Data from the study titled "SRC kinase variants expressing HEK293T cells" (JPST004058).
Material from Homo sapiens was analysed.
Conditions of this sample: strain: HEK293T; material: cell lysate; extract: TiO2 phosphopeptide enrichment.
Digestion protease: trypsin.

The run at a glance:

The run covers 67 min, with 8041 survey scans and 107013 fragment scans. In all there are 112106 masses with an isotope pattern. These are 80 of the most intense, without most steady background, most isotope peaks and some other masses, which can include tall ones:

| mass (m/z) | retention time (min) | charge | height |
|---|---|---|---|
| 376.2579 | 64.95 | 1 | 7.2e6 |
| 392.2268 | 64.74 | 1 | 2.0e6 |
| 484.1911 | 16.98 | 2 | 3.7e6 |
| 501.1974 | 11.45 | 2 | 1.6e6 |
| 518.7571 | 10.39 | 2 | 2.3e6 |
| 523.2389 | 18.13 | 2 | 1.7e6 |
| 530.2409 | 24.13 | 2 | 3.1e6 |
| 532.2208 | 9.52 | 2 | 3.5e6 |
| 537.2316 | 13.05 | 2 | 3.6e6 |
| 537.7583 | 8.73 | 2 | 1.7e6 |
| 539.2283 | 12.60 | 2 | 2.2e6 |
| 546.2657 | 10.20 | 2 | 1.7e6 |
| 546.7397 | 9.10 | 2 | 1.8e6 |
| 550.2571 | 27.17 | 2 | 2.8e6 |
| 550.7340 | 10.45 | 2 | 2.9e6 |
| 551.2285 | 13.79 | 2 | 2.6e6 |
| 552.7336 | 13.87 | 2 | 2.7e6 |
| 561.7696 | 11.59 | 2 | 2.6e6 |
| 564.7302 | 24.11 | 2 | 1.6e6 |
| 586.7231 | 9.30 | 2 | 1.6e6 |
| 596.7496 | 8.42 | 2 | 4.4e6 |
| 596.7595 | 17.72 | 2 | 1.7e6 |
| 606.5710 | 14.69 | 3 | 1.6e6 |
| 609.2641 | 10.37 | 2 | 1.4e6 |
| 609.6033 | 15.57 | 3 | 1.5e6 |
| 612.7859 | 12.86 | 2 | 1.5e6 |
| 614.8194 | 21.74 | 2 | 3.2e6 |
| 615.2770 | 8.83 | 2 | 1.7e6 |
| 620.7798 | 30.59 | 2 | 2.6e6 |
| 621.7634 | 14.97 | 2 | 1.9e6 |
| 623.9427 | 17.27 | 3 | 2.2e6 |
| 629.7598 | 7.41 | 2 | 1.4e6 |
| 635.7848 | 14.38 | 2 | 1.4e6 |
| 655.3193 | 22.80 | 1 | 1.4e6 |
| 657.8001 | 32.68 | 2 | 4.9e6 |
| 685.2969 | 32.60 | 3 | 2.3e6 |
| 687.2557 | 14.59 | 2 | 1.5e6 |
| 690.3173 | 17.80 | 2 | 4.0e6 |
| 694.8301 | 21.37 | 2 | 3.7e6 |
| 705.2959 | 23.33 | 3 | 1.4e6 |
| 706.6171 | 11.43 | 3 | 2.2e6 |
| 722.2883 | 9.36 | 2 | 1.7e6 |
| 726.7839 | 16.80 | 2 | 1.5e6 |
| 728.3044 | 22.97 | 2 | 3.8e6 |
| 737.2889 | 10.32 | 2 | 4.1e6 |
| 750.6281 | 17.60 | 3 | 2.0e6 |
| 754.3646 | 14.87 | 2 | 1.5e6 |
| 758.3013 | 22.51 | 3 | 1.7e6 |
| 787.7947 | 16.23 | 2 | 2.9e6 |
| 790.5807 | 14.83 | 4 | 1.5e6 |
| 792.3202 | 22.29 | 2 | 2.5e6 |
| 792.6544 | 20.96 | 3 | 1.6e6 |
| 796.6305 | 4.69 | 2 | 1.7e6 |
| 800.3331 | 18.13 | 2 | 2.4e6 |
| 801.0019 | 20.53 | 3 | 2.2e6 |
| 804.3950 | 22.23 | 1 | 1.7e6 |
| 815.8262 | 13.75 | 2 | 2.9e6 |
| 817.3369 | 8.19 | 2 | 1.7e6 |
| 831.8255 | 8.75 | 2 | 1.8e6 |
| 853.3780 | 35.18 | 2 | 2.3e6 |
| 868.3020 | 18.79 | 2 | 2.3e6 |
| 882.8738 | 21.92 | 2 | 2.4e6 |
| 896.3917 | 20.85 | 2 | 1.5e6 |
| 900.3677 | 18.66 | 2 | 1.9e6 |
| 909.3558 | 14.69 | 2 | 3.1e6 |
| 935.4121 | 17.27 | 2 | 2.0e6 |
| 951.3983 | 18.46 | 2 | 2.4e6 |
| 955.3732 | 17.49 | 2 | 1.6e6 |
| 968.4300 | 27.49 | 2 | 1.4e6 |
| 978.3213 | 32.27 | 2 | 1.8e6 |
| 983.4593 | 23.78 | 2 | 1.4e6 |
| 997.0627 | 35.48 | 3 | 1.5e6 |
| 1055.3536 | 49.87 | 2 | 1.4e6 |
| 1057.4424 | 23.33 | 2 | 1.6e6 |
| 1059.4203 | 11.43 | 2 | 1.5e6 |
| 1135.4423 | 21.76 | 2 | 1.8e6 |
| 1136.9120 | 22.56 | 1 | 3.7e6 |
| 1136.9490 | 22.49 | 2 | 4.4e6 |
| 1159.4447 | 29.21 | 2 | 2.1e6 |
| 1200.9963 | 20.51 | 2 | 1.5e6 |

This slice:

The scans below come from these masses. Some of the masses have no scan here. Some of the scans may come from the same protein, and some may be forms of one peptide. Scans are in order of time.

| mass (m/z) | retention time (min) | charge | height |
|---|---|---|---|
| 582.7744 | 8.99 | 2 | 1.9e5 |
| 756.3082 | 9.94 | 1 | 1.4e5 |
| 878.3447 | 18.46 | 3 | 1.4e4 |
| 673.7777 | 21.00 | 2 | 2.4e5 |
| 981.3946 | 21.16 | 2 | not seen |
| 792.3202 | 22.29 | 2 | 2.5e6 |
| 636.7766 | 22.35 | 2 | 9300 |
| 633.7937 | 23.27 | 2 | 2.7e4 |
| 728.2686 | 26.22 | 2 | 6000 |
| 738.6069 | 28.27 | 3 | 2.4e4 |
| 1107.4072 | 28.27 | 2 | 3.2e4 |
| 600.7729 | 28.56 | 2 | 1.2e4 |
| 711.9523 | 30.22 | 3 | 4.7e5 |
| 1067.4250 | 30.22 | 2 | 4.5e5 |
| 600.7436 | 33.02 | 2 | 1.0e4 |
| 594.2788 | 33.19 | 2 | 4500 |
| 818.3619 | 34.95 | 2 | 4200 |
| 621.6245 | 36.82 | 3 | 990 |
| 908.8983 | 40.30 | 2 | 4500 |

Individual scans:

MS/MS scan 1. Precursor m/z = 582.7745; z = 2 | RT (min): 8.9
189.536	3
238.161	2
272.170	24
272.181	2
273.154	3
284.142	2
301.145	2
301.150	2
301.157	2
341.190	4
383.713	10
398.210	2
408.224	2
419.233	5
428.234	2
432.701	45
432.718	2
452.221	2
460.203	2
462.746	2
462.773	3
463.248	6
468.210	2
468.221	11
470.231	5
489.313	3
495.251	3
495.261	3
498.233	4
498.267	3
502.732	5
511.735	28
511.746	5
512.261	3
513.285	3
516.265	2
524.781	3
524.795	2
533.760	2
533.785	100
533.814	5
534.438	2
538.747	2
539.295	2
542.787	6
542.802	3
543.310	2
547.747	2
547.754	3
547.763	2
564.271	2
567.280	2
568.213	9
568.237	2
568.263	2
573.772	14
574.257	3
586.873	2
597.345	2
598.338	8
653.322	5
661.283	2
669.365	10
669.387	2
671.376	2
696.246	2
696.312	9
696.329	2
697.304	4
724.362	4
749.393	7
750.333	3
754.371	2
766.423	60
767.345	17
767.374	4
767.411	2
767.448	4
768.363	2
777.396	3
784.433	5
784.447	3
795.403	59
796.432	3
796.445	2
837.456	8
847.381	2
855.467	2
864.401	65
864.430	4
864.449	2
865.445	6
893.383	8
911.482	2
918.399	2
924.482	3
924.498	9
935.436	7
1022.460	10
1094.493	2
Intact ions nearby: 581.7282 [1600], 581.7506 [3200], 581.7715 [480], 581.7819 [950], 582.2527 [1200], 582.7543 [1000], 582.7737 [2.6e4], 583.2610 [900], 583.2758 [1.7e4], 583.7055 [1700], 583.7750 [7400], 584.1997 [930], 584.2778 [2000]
Proposed peptide: AASAPAKES(ph)PR (99%)
Source protein: Treacle protein (TCOF1, Q13428)
Assignments: {"y2 +PR": 272.17, "y4 +ES(ph)": 568.21, "y5 +K": 696.31, "y6 +A": 767.35, "y7 +P": 864.40, "y7(2+)": 432.70, "y8 +A": 935.44, "y8(2+)": 468.22, "y9 +S": 1022.46, "y9(2+)": 511.74, "b4": 301.15, "b5 +P": 398.21, "b7 +AK": 597.35, "b9 +ES(ph)": 893.38, "y3-98": 341.19, "y4-98": 470.23, "y5-98": 598.34, "y6-98": 669.37, "y6-17": 750.33, "y7-98": 766.42, "y7-17": 847.38, "y7-98(2+)": 383.71, "y8-98": 837.46, "y8-17": 918.40, "y8-98(2+)": 419.23, "y9-98": 924.48, "y9-98(2+)": 462.75, "y9-18(2+)": 502.73, "y10-98(2+)": 498.27, "y10-17(2+)": 538.75, "b9-98": 795.40, "a4": 273.15, "precursor-98(2+)": 533.79, "precursor-18(2+)": 573.77, "precursor-17(2+)": 574.26}

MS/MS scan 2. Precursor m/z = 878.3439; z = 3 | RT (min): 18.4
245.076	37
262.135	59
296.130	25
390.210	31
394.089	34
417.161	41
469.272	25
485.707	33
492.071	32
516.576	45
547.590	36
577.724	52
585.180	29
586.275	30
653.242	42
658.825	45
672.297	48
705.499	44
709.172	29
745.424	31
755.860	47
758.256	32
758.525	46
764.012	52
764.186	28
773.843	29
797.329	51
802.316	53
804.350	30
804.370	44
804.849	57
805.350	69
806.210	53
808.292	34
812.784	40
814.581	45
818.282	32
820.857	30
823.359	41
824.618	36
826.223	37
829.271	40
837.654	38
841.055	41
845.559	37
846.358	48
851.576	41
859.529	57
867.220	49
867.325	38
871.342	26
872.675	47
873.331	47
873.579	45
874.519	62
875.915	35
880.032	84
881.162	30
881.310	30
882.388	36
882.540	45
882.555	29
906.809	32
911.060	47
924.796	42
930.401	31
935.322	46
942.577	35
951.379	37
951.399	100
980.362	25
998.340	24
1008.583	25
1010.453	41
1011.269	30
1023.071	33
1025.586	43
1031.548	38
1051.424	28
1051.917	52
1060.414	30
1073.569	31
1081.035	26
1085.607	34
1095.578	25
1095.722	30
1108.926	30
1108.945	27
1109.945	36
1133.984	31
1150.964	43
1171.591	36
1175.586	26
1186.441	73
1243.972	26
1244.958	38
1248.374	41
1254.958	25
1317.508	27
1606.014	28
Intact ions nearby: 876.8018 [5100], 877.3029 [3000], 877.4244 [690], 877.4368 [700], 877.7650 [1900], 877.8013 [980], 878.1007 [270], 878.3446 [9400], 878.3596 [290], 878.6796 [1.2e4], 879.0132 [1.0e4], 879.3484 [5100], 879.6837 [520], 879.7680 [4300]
Proposed peptide: DEATDGGGDNKEGEDSS(ph)VIHYDDK (35%) / DEATDGGGDNKEGEDSSVIHY(ph)DDK (30%) / DEATDGGGDNKEGEDS(ph)SVIHYDDK (25%)
Source protein: Chromodomain-helicase-DNA-binding protein 4 (CHD4, Q14839)
Assignments (best match): {"y2 +DK": 262.14, "y19(2+)": 1051.42, "y20(2+) +D": 1108.93, "b2 +DE": 245.08, "b4 +AT": 417.16, "b9": 818.28, "b11 +NK": 1060.41, "b22(2+)": 1186.44, "b23(2+) +D": 1243.97, "y21-17(2+)": 1150.96, "b18-98(2+)": 873.33, "precursor-17(3+)": 872.68, "y19(2+) M+1": 1051.92}

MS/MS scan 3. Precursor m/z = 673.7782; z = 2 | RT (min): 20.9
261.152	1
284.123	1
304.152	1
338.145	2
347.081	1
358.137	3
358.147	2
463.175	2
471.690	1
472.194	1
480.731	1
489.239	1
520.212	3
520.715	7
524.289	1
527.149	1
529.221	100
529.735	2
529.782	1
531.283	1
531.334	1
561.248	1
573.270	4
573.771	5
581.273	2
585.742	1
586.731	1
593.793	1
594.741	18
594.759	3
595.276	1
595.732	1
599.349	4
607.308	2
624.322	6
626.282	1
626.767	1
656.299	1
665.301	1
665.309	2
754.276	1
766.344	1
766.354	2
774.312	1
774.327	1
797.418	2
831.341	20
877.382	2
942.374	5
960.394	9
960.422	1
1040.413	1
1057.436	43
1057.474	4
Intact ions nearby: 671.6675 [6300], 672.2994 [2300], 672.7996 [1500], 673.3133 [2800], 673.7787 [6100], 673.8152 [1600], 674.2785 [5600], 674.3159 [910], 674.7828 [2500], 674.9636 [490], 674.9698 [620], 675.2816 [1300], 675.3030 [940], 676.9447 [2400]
Proposed peptide: SAMPEGY(ph)VQER (99%)
Source protein: Green fluorescent protein (GFP, P42212, Aequorea victoria)
Assignments: {"y4": 531.28, "y5 +Y(ph)": 774.31, "y6 +G": 831.34, "y7 +E": 960.39, "y8 +P": 1057.44, "y8(2+)": 529.22, "y9(2+) +M": 594.74, "y7-18": 942.37, "y7-18(2+)": 471.69, "y8-17": 1040.41, "y8-18(2+)": 520.21, "y8-17(2+)": 520.72, "y9-18(2+)": 585.74, "int(PEG)": 284.12, "int(PEGY(ph)VQ)": 754.28, "y7-18(2+) M+1": 472.19}

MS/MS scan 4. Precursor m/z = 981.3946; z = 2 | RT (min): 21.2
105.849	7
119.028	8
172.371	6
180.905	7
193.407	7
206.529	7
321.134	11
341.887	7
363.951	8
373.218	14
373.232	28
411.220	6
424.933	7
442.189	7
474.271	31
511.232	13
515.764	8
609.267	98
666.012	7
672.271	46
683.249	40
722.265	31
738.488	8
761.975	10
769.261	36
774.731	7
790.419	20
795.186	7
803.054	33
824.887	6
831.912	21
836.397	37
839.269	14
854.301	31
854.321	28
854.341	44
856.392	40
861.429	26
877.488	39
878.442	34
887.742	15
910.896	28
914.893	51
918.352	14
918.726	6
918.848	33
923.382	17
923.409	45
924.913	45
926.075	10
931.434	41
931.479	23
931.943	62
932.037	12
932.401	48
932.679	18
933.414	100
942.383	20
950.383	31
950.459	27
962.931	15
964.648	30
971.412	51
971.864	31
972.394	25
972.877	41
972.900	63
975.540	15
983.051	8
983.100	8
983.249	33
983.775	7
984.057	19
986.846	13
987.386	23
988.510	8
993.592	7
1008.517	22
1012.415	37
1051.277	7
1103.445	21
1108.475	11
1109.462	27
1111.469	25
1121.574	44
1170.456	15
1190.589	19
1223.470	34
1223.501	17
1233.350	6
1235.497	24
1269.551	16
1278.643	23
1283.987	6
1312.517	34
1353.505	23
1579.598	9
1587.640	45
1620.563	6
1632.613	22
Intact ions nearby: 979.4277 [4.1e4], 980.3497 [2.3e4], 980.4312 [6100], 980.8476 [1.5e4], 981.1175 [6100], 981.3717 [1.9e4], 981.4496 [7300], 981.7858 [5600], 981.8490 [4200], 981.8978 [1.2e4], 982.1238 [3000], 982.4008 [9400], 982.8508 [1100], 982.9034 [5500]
Proposed peptide: KNST(ph)DLDSAPEDPTS(ph)PK (55%) / KNS(ph)TDLDSAPEDPTS(ph)PK (20%)
Source protein: Protein capicua homolog (CIC, Q96RK0), if the peptide is right
Assignments (best match): {"y5": 609.27, "y8 +PED": 950.38, "y10 +SA": 1108.48, "y11 +D": 1223.47, "y14 +T(ph)DL": 1632.61, "b7": 854.32, "b9 +SA": 1012.42, "b10 +P": 1109.46, "b12 +ED": 1353.51, "b6-17": 722.27, "precursor-98(2+)": 932.40, "precursor-18(2+)": 972.39, "precursor-17(2+)": 972.88}

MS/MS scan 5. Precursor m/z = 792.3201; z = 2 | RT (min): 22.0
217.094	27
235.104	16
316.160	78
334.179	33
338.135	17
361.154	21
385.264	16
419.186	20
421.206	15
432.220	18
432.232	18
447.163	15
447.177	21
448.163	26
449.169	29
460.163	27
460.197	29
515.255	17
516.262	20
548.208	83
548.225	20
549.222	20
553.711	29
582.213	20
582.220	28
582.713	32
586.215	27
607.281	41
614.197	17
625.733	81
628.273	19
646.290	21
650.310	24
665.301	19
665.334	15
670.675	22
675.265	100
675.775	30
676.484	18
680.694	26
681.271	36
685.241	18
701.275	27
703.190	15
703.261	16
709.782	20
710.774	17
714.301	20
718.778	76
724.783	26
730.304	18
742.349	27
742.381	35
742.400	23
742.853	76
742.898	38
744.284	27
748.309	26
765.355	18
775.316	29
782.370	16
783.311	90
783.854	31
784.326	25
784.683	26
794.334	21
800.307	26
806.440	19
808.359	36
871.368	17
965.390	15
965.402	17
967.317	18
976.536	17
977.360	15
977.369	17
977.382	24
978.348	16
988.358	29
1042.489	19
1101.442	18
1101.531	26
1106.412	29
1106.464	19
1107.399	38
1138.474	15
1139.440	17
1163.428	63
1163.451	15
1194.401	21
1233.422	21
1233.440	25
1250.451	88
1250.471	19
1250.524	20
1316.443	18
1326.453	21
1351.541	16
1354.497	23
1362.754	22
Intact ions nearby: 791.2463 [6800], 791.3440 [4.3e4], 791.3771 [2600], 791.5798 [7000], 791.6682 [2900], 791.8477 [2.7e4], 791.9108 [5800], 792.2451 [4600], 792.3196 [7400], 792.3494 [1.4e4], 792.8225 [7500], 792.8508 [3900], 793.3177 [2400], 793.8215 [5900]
Proposed peptide: FSVSGEGEGDATY(ph)GK (99%)
Source protein: Green fluorescent protein (GFP, P42212, Aequorea victoria)
Assignments: {"y3 +Y(ph)GK": 447.16, "y4 +T": 548.21, "y9": 977.36, "y10 +E": 1106.41, "y10(2+)": 553.71, "y11 +G": 1163.43, "y11(2+)": 582.21, "y12 +S": 1250.45, "y12(2+)": 625.73, "y13(2+) +V": 675.27, "y14(2+) +S": 718.78, "b2 +FS": 235.10, "b3 +V": 334.18, "b4 +S": 421.21, "b6 +GE": 607.28, "b10": 965.39, "y12-17": 1233.42, "y14-18(2+)": 709.78, "b2-18": 217.09, "b3-18": 316.16, "b7-18": 646.29, "b8-18": 775.32, "precursor-18(2+)": 783.31}

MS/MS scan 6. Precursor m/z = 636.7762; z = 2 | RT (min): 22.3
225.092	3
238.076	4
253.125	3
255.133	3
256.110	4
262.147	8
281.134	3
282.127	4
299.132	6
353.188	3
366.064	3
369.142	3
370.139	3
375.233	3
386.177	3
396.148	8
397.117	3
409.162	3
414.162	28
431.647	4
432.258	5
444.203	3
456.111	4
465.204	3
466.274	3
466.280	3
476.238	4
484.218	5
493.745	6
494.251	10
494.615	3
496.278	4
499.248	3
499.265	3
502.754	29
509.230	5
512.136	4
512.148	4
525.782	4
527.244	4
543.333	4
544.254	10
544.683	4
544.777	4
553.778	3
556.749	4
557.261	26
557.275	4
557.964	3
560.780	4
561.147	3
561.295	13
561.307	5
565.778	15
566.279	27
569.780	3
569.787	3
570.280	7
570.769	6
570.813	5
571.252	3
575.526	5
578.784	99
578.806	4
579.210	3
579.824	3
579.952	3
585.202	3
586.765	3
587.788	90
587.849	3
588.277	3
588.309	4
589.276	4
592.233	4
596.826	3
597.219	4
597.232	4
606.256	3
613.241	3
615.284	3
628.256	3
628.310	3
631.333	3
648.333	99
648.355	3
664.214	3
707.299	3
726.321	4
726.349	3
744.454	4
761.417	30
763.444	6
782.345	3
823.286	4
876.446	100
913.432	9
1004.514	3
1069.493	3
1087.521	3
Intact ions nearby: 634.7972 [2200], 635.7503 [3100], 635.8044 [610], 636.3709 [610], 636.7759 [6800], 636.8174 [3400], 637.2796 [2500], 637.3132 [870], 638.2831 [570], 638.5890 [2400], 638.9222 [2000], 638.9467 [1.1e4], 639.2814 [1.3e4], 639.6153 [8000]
Proposed peptide: S(ph)TQDLSEGISR (90%) / ST(ph)QDLSEGISR (10%)
Source protein: A-kinase anchor protein 5 (AKAP5, P24588)
Assignments (best match): {"y2 +SR": 262.15, "y3 +I": 375.23, "y4 +G": 432.26, "y5 +E": 561.30, "y6 +S": 648.33, "y7 +L": 761.42, "y8 +D": 876.45, "y9 +Q": 1004.51, "y9(2+)": 502.75, "b3 +S(ph)TQ": 397.12, "b4 +D": 512.14, "y9-18(2+)": 493.75, "y10-18": 1087.52, "b3-98": 299.13, "b4-98": 414.16, "b5-98": 527.24, "b7-18": 823.29, "b9-98": 913.43, "precursor-98(2+)": 587.79, "precursor-17(2+)": 628.26}

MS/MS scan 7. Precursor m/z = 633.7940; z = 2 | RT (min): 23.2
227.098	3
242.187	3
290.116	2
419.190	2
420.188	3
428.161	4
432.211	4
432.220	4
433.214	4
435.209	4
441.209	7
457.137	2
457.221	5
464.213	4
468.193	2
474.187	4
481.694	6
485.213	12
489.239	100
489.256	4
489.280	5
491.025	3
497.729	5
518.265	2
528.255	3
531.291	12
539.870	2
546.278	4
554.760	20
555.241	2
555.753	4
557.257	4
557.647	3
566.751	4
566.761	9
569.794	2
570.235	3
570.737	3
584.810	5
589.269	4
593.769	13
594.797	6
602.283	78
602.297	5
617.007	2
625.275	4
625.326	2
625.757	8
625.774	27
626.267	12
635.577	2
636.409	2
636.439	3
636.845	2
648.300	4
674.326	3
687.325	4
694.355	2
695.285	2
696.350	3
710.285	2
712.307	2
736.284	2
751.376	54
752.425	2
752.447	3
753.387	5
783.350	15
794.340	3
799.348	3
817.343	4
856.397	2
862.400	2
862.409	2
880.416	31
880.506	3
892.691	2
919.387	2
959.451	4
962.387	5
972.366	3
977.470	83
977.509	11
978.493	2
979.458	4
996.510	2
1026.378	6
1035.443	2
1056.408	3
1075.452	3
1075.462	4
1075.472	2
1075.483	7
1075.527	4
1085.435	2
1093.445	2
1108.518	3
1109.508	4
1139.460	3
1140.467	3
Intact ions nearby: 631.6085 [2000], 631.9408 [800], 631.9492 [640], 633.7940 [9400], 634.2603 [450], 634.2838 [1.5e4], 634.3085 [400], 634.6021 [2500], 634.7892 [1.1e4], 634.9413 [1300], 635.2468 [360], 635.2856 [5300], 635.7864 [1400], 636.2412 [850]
Relative to scan 3, this peptide measures about 79.97 Da lighter. The peaks in common include scan 3's y4. Moved by the same mass, divided by the ion's charge: that scan's y5 to 694.36, y6 to 751.38, y7 to 880.42, y8 to 977.47, y8(2+) to 489.24.
Proposed peptide: SAMPEGYVQER (99%)
Source protein: Green fluorescent protein (GFP, P42212, Aequorea victoria)
Assignments: {"y3 +QER": 432.22, "y4 +V": 531.29, "y5 +Y": 694.36, "y6 +G": 751.38, "y7 +E": 880.42, "y8 +P": 977.47, "y8(2+)": 489.24, "y9 +M": 1108.52, "y9(2+)": 554.76, "b3 +SAM": 290.12, "y7-18": 862.41, "y8-18": 959.45, "b10-17": 1075.45, "precursor-17(2+)": 625.28}

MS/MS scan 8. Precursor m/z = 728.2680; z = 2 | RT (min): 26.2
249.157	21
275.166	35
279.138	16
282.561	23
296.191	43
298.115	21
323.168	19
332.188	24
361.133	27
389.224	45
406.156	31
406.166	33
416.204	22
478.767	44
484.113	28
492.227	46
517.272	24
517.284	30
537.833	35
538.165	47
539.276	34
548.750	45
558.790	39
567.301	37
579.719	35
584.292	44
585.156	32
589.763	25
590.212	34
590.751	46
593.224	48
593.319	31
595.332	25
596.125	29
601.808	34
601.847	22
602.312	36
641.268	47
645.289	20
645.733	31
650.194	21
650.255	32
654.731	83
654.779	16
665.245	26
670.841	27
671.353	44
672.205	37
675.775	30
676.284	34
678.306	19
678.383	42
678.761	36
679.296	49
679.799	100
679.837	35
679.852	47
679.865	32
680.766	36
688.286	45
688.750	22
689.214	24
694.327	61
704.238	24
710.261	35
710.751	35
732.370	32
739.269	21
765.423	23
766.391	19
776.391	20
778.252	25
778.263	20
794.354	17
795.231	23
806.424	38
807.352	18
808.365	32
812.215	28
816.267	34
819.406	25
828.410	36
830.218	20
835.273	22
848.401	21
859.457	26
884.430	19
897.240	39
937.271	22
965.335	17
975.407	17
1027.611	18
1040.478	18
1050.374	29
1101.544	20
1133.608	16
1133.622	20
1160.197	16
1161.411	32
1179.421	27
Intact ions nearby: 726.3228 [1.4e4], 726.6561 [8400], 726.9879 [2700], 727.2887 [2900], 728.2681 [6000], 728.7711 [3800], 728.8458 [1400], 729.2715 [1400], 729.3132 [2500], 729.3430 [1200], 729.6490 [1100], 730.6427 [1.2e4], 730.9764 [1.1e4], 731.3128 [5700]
Proposed peptide: FEEY(ph)EWC(cam)GQK (90%)
Source protein: E3 ubiquitin-protein ligase RNF220 (RNF220, Q5VTB9)
Assignments: {"y2 +QK": 275.17, "y3 +G": 332.19, "y4 +C(cam)": 492.23, "y5 +W": 678.31, "y6 +E": 807.35, "y7 +Y(ph)": 1050.37, "y8 +E": 1179.42, "y8(2+)": 590.21, "y9(2+) +E": 654.73, "b3 +FEE": 406.17, "y8-18": 1161.41, "y9-18(2+)": 645.73}

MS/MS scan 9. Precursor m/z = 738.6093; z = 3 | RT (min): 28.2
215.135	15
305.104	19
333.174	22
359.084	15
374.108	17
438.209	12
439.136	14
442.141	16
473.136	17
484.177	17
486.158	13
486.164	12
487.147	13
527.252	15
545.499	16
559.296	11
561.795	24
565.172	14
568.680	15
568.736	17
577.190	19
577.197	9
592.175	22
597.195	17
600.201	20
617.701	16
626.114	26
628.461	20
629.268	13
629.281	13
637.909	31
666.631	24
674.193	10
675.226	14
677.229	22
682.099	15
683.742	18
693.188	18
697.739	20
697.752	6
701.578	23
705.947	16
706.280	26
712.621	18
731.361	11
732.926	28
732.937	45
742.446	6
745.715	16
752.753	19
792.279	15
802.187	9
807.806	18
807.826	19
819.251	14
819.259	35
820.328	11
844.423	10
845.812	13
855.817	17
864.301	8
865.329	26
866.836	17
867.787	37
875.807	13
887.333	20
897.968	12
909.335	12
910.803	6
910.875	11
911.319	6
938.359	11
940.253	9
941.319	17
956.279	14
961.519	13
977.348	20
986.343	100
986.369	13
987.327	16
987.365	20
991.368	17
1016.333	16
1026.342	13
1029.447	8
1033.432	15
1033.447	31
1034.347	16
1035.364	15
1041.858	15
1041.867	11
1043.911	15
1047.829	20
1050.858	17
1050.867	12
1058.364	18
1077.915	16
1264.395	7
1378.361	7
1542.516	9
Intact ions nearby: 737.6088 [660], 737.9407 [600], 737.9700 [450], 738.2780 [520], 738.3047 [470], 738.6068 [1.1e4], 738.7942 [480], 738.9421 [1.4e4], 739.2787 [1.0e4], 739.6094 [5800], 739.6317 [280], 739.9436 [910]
Proposed peptide: LEY(ph)NY(ph)NSHNVY(ph)IMADK (99%)
Source protein: Green fluorescent protein (GFP, P42212, Aequorea victoria)
Assignments: {"y3 +ADK": 333.17, "y6 +Y(ph)IM": 820.33, "y8 +NV": 1033.45, "y10(2+) +SH": 629.27, "y12(2+) +Y(ph)N": 807.81, "y14(2+) +Y(ph)N": 986.34, "y15(2+) +E": 1050.87, "b3 +LEY(ph)": 486.16, "b4 +N": 600.20, "b10(2+)": 697.74, "b11(2+) +Y(ph)": 819.26, "b12(2+) +I": 875.81, "b13(2+) +M": 941.32, "b15(2+) +AD": 1034.35, "y5-18": 559.30, "y13-18(2+)": 855.82, "y14-18(2+)": 977.35, "y15-18(2+)": 1041.86, "b6-17": 940.25, "a2": 215.14, "precursor-98(3+)": 705.95, "precursor-17(3+)": 732.93, "int(SHNV)": 438.21, "precursor-98(3+) M+1": 706.28}

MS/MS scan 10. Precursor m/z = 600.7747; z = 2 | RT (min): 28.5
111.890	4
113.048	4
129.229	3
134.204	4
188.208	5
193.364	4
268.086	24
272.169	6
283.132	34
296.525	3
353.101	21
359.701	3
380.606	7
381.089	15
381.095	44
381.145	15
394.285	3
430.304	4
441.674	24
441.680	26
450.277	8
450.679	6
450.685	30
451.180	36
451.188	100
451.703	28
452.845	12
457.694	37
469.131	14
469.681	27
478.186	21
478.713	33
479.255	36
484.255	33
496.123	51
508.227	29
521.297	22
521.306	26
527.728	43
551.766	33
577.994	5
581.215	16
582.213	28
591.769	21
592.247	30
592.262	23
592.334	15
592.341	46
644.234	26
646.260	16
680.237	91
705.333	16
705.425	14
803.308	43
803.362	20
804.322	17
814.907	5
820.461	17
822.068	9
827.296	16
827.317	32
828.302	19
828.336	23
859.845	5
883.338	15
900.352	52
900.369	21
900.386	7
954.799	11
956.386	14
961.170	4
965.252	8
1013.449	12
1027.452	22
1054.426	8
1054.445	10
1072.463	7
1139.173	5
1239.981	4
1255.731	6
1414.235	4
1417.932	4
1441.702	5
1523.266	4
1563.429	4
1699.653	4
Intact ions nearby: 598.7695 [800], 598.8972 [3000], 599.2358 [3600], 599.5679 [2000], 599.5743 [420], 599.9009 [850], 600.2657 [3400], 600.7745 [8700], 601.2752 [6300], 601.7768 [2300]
Proposed peptide: Y(ph)HDLAFQVK (99%)
Source protein: Protein capicua homolog (CIC, Q96RK0)
Assignments: {"y4": 521.31, "y5 +A": 592.34, "y6 +L": 705.43, "y7 +D": 820.46, "y8(2+) +H": 479.26, "b2 +Y(ph)H": 381.10, "b3 +D": 496.12, "b5 +LA": 680.24, "b6 +F": 827.32, "b7(2+) +Q": 478.19, "b8 +V": 1054.45, "b8(2+)": 527.73, "b7-17(2+)": 469.68, "a2": 353.10, "precursor-18(2+)": 591.77, "precursor-17(2+)": 592.26}

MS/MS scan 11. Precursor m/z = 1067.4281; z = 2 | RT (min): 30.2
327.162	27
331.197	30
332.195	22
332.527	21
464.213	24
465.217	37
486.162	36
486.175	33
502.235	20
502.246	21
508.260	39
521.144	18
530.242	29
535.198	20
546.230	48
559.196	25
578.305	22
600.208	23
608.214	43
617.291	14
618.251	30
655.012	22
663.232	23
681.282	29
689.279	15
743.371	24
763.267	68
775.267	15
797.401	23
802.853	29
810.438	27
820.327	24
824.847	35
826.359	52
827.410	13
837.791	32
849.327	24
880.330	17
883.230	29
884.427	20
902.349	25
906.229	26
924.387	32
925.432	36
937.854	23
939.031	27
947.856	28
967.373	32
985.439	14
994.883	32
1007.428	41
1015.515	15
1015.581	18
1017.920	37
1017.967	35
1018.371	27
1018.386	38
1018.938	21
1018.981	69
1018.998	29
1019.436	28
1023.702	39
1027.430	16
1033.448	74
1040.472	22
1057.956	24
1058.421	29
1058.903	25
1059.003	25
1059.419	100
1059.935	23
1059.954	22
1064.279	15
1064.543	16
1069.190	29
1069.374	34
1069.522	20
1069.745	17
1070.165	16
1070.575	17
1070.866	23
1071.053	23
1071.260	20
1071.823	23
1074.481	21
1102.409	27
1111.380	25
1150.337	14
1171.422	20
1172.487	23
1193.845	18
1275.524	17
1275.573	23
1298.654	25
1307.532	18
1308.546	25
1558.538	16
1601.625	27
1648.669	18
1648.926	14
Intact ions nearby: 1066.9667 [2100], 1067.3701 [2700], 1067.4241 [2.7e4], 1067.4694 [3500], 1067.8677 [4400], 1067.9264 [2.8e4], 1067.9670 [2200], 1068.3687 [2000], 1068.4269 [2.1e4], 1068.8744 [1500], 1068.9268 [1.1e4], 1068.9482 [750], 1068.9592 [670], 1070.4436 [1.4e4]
Compared with scan 9, this peptide measures about 79.96 Da lighter. Recurring here: scan 9's b3, b4, y6 and y8.
Proposed peptide: LEY(ph)NYNSHNVY(ph)IMADK (85%) / LEY(ph)NYNS(ph)HNVYIMADK (5%)
Source protein: Green fluorescent protein (GFP, P42212, Aequorea victoria)
Assignments (best match): {"y4": 464.21, "y6 +Y(ph)I": 820.33, "y8 +NV": 1033.45, "y13": 1648.67, "y13(2+)": 824.85, "b3 +LEY(ph)": 486.16, "b4 +N": 600.21, "b5 +Y": 763.27, "y14-17(2+)": 937.85, "precursor-18(2+)": 1058.42, "precursor-17(2+)": 1058.90}

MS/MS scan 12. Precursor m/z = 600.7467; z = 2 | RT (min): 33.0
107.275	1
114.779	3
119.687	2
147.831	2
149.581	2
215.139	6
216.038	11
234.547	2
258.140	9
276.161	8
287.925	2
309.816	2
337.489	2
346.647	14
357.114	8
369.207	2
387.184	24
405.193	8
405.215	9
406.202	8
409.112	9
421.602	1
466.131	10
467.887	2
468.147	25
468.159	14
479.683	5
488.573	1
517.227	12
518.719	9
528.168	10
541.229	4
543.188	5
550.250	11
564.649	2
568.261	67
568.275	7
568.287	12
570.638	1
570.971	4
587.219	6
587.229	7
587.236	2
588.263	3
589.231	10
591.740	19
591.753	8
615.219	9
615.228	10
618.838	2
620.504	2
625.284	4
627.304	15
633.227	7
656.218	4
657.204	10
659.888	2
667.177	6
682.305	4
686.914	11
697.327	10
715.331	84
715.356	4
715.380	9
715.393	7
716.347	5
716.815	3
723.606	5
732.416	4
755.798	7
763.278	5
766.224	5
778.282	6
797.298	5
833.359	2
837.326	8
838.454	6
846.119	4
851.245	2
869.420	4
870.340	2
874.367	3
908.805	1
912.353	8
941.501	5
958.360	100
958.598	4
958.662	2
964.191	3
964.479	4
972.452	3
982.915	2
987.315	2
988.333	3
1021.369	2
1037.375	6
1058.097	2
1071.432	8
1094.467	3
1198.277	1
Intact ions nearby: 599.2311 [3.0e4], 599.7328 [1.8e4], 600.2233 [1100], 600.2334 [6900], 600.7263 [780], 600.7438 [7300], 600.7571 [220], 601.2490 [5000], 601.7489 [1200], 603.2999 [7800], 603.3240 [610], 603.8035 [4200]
Proposed peptide: ELY(ph)FYEEK (99%)
Source protein: Transcription initiation factor TFIID subunit 6 (TAF6, P49848)
Assignments: {"y3 +EEK": 405.19, "y4 +Y": 568.26, "y5 +F": 715.33, "y6 +Y(ph)": 958.36, "y6(2+)": 479.68, "b4": 633.23, "y3-18": 387.18, "y4-18": 550.25, "b3-18": 468.15, "b4-18": 615.22, "b5-18": 778.28, "a2": 215.14, "precursor-18(2+)": 591.74}

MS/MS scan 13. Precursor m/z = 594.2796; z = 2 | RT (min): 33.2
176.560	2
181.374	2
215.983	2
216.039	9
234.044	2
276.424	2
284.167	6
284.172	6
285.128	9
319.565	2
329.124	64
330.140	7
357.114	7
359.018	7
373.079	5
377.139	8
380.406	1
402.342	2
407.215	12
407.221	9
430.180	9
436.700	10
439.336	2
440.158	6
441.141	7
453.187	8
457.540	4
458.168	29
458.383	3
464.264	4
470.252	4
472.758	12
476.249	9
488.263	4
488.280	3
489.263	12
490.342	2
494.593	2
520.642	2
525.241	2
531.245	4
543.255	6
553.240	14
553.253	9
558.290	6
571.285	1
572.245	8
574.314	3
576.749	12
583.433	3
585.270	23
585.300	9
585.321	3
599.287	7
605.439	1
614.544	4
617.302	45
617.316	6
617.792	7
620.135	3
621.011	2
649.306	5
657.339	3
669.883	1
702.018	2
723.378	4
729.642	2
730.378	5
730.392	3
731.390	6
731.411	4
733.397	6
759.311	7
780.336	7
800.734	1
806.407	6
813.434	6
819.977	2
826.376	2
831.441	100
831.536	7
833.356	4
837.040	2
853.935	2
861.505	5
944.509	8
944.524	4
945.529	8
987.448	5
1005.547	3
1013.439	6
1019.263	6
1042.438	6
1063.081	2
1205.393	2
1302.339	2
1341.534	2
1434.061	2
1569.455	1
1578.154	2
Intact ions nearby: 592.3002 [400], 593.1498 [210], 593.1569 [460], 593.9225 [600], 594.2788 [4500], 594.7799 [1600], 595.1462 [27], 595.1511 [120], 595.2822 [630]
Proposed peptide: Y(ph)LTLEGFHK (99%)
Source protein: Probable E3 ubiquitin-protein ligase HECTD4 (HECTD4, Q9Y4D8)
Assignments: {"y2 +HK": 284.17, "y4 +GF": 488.26, "y5 +E": 617.30, "y6 +L": 730.39, "y7 +T": 831.44, "y8 +L": 944.52, "y8(2+)": 472.76, "b2 +Y(ph)L": 357.11, "b3 +T": 458.17, "y4-18": 470.25, "y5-18": 599.29, "y7-18": 813.43, "y7-18(2+)": 407.22, "b3-18": 440.16, "b4-18": 553.24, "a1": 216.04, "a2": 329.12, "a3": 430.18, "precursor-18(2+)": 585.27}

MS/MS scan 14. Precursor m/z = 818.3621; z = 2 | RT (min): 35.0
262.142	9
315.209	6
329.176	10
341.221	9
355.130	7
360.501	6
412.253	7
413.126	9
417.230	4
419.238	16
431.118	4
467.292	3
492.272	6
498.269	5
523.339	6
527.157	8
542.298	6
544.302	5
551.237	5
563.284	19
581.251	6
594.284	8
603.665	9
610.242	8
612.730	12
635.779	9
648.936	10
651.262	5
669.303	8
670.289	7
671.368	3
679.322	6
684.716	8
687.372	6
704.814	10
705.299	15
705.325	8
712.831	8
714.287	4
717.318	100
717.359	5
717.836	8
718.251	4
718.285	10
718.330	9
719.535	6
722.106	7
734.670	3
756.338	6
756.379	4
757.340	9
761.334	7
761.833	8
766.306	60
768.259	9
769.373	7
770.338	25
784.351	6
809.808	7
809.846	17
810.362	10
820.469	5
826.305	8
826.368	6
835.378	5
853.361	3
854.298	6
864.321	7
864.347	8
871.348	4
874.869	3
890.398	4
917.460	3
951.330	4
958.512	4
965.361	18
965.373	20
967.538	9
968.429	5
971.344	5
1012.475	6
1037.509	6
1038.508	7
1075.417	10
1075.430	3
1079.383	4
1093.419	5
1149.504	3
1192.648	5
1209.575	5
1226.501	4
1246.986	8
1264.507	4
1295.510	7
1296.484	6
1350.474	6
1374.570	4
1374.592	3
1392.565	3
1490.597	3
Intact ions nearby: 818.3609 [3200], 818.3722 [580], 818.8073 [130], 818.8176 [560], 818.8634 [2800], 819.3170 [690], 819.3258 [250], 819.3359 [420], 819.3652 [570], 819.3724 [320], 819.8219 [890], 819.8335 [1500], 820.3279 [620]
Proposed peptide: VQLAMQTY(ph)EMVDK (85%)
Source protein: Inhibitor of growth protein 5 (ING5, Q8WYH8) (or a close relative)
Assignments: {"y2 +DK": 262.14, "y6": 864.32, "y7 +T": 965.37, "y8 +Q": 1093.42, "y9(2+) +M": 612.73, "y10 +A": 1295.51, "b3 +VQL": 341.22, "b4 +A": 412.25, "b11": 1374.59, "y8-18": 1075.42, "precursor-98(2+)": 769.37, "precursor-17(2+)": 809.85}

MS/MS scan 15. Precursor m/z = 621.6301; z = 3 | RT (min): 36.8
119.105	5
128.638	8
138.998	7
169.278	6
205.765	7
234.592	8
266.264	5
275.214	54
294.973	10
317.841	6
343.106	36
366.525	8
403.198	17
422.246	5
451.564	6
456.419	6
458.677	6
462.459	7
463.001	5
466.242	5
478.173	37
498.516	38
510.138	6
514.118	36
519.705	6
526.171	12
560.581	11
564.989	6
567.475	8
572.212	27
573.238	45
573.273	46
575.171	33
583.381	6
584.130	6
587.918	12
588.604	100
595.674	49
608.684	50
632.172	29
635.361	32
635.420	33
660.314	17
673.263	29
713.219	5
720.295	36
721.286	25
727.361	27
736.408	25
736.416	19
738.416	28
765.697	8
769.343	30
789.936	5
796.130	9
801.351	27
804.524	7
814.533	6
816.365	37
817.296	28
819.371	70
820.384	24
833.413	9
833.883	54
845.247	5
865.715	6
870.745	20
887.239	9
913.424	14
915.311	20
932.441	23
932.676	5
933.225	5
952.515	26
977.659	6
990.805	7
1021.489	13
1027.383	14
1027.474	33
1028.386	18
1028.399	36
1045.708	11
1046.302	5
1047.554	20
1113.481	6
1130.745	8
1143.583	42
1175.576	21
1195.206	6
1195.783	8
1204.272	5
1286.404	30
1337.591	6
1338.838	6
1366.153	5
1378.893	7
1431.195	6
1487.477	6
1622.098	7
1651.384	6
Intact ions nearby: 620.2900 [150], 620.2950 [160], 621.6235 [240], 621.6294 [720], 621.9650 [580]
Proposed peptide: VPGGS(ph)PLGVSLVY(ph)SDKK (90%)
Source protein: Protein capicua homolog (CIC, Q96RK0)
Assignments: {"y5": 720.30, "y6 +V": 819.37, "y7 +L": 932.44, "y10 +GVS": 1175.58, "y15(2+)": 833.88, "y16(3+) +P": 588.60, "b5": 478.17, "b12": 1143.58, "y6-18": 801.35, "y16-98(2+)": 833.41, "b10-18": 913.42}

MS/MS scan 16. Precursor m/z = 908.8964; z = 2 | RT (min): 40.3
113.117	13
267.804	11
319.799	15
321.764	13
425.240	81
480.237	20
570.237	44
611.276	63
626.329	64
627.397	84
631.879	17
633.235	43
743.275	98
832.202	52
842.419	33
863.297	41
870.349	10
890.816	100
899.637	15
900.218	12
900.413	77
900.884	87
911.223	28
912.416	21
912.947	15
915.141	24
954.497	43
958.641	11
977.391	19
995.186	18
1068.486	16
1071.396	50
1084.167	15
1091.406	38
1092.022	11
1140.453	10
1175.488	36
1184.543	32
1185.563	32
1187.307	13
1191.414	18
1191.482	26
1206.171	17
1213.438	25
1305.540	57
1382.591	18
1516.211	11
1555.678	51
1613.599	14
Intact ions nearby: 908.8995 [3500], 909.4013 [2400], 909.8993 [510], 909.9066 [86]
Proposed peptide: FHDLLSQLDDQY(ph)SR (60%)
Source protein: Signal transducer and activator of transcription 1-alpha/beta (STAT1, P42224), if the peptide is right
Assignments: {"y4": 633.24, "y6 +DD": 863.30, "y9 +SQL": 1191.48, "b5": 626.33, "b8 +SQL": 954.50, "b10 +DD": 1184.54}

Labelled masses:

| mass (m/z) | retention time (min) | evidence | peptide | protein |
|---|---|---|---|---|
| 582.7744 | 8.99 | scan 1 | AASAPAKES(ph)PR | TCOF1 |
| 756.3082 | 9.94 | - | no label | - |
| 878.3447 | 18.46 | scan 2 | DEATDGGGDNKEGEDSS(ph)VIHYDDK (site uncertain) | CHD4 |
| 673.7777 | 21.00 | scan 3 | SAMPEGY(ph)VQER | GFP |
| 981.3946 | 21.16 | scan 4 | KNST(ph)DLDSAPEDPTS(ph)PK (uncertain) | CIC, if the peptide is right |
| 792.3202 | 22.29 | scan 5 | FSVSGEGEGDATY(ph)GK | GFP |
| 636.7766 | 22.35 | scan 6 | S(ph)TQDLSEGISR (site uncertain) | AKAP5 |
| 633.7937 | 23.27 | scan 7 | SAMPEGYVQER | GFP |
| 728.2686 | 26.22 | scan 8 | FEEY(ph)EWC(cam)GQK | RNF220 |
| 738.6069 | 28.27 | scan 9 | LEY(ph)NY(ph)NSHNVY(ph)IMADK | GFP |
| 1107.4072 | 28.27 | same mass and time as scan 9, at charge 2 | LEY(ph)NY(ph)NSHNVY(ph)IMADK | GFP |
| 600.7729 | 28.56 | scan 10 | Y(ph)HDLAFQVK | CIC |
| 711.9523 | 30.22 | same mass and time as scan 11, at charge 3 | LEY(ph)NYNSHNVY(ph)IMADK (site uncertain) | GFP |
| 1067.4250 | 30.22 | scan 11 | LEY(ph)NYNSHNVY(ph)IMADK (site uncertain) | GFP |
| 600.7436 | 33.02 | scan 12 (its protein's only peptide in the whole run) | ELY(ph)FYEEK | TAF6 (rests on one peptide) |
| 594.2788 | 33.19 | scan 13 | Y(ph)LTLEGFHK | HECTD4 |
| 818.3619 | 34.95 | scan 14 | VQLAMQTY(ph)EMVDK | ING5 (or a close relative) |
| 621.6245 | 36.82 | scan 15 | VPGGS(ph)PLGVSLVY(ph)SDKK | CIC |
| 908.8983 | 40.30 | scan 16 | FHDLLSQLDDQY(ph)SR (uncertain) | STAT1, if the peptide is right |

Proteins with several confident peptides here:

- Scans 3, 5, 7, 9 and 11: 3 peptides of Green fluorescent protein (GFP, P42212, Aequorea victoria). These scans cover residues 27-41, 86-96 and 141-156 of its 238 residues.
- Scans 10 and 15: 2 peptides of Protein capicua homolog (CIC, Q96RK0). These scans cover residues 1158-1166 and 1626-1642 of its 2517 residues. Scan 4 may belong here too.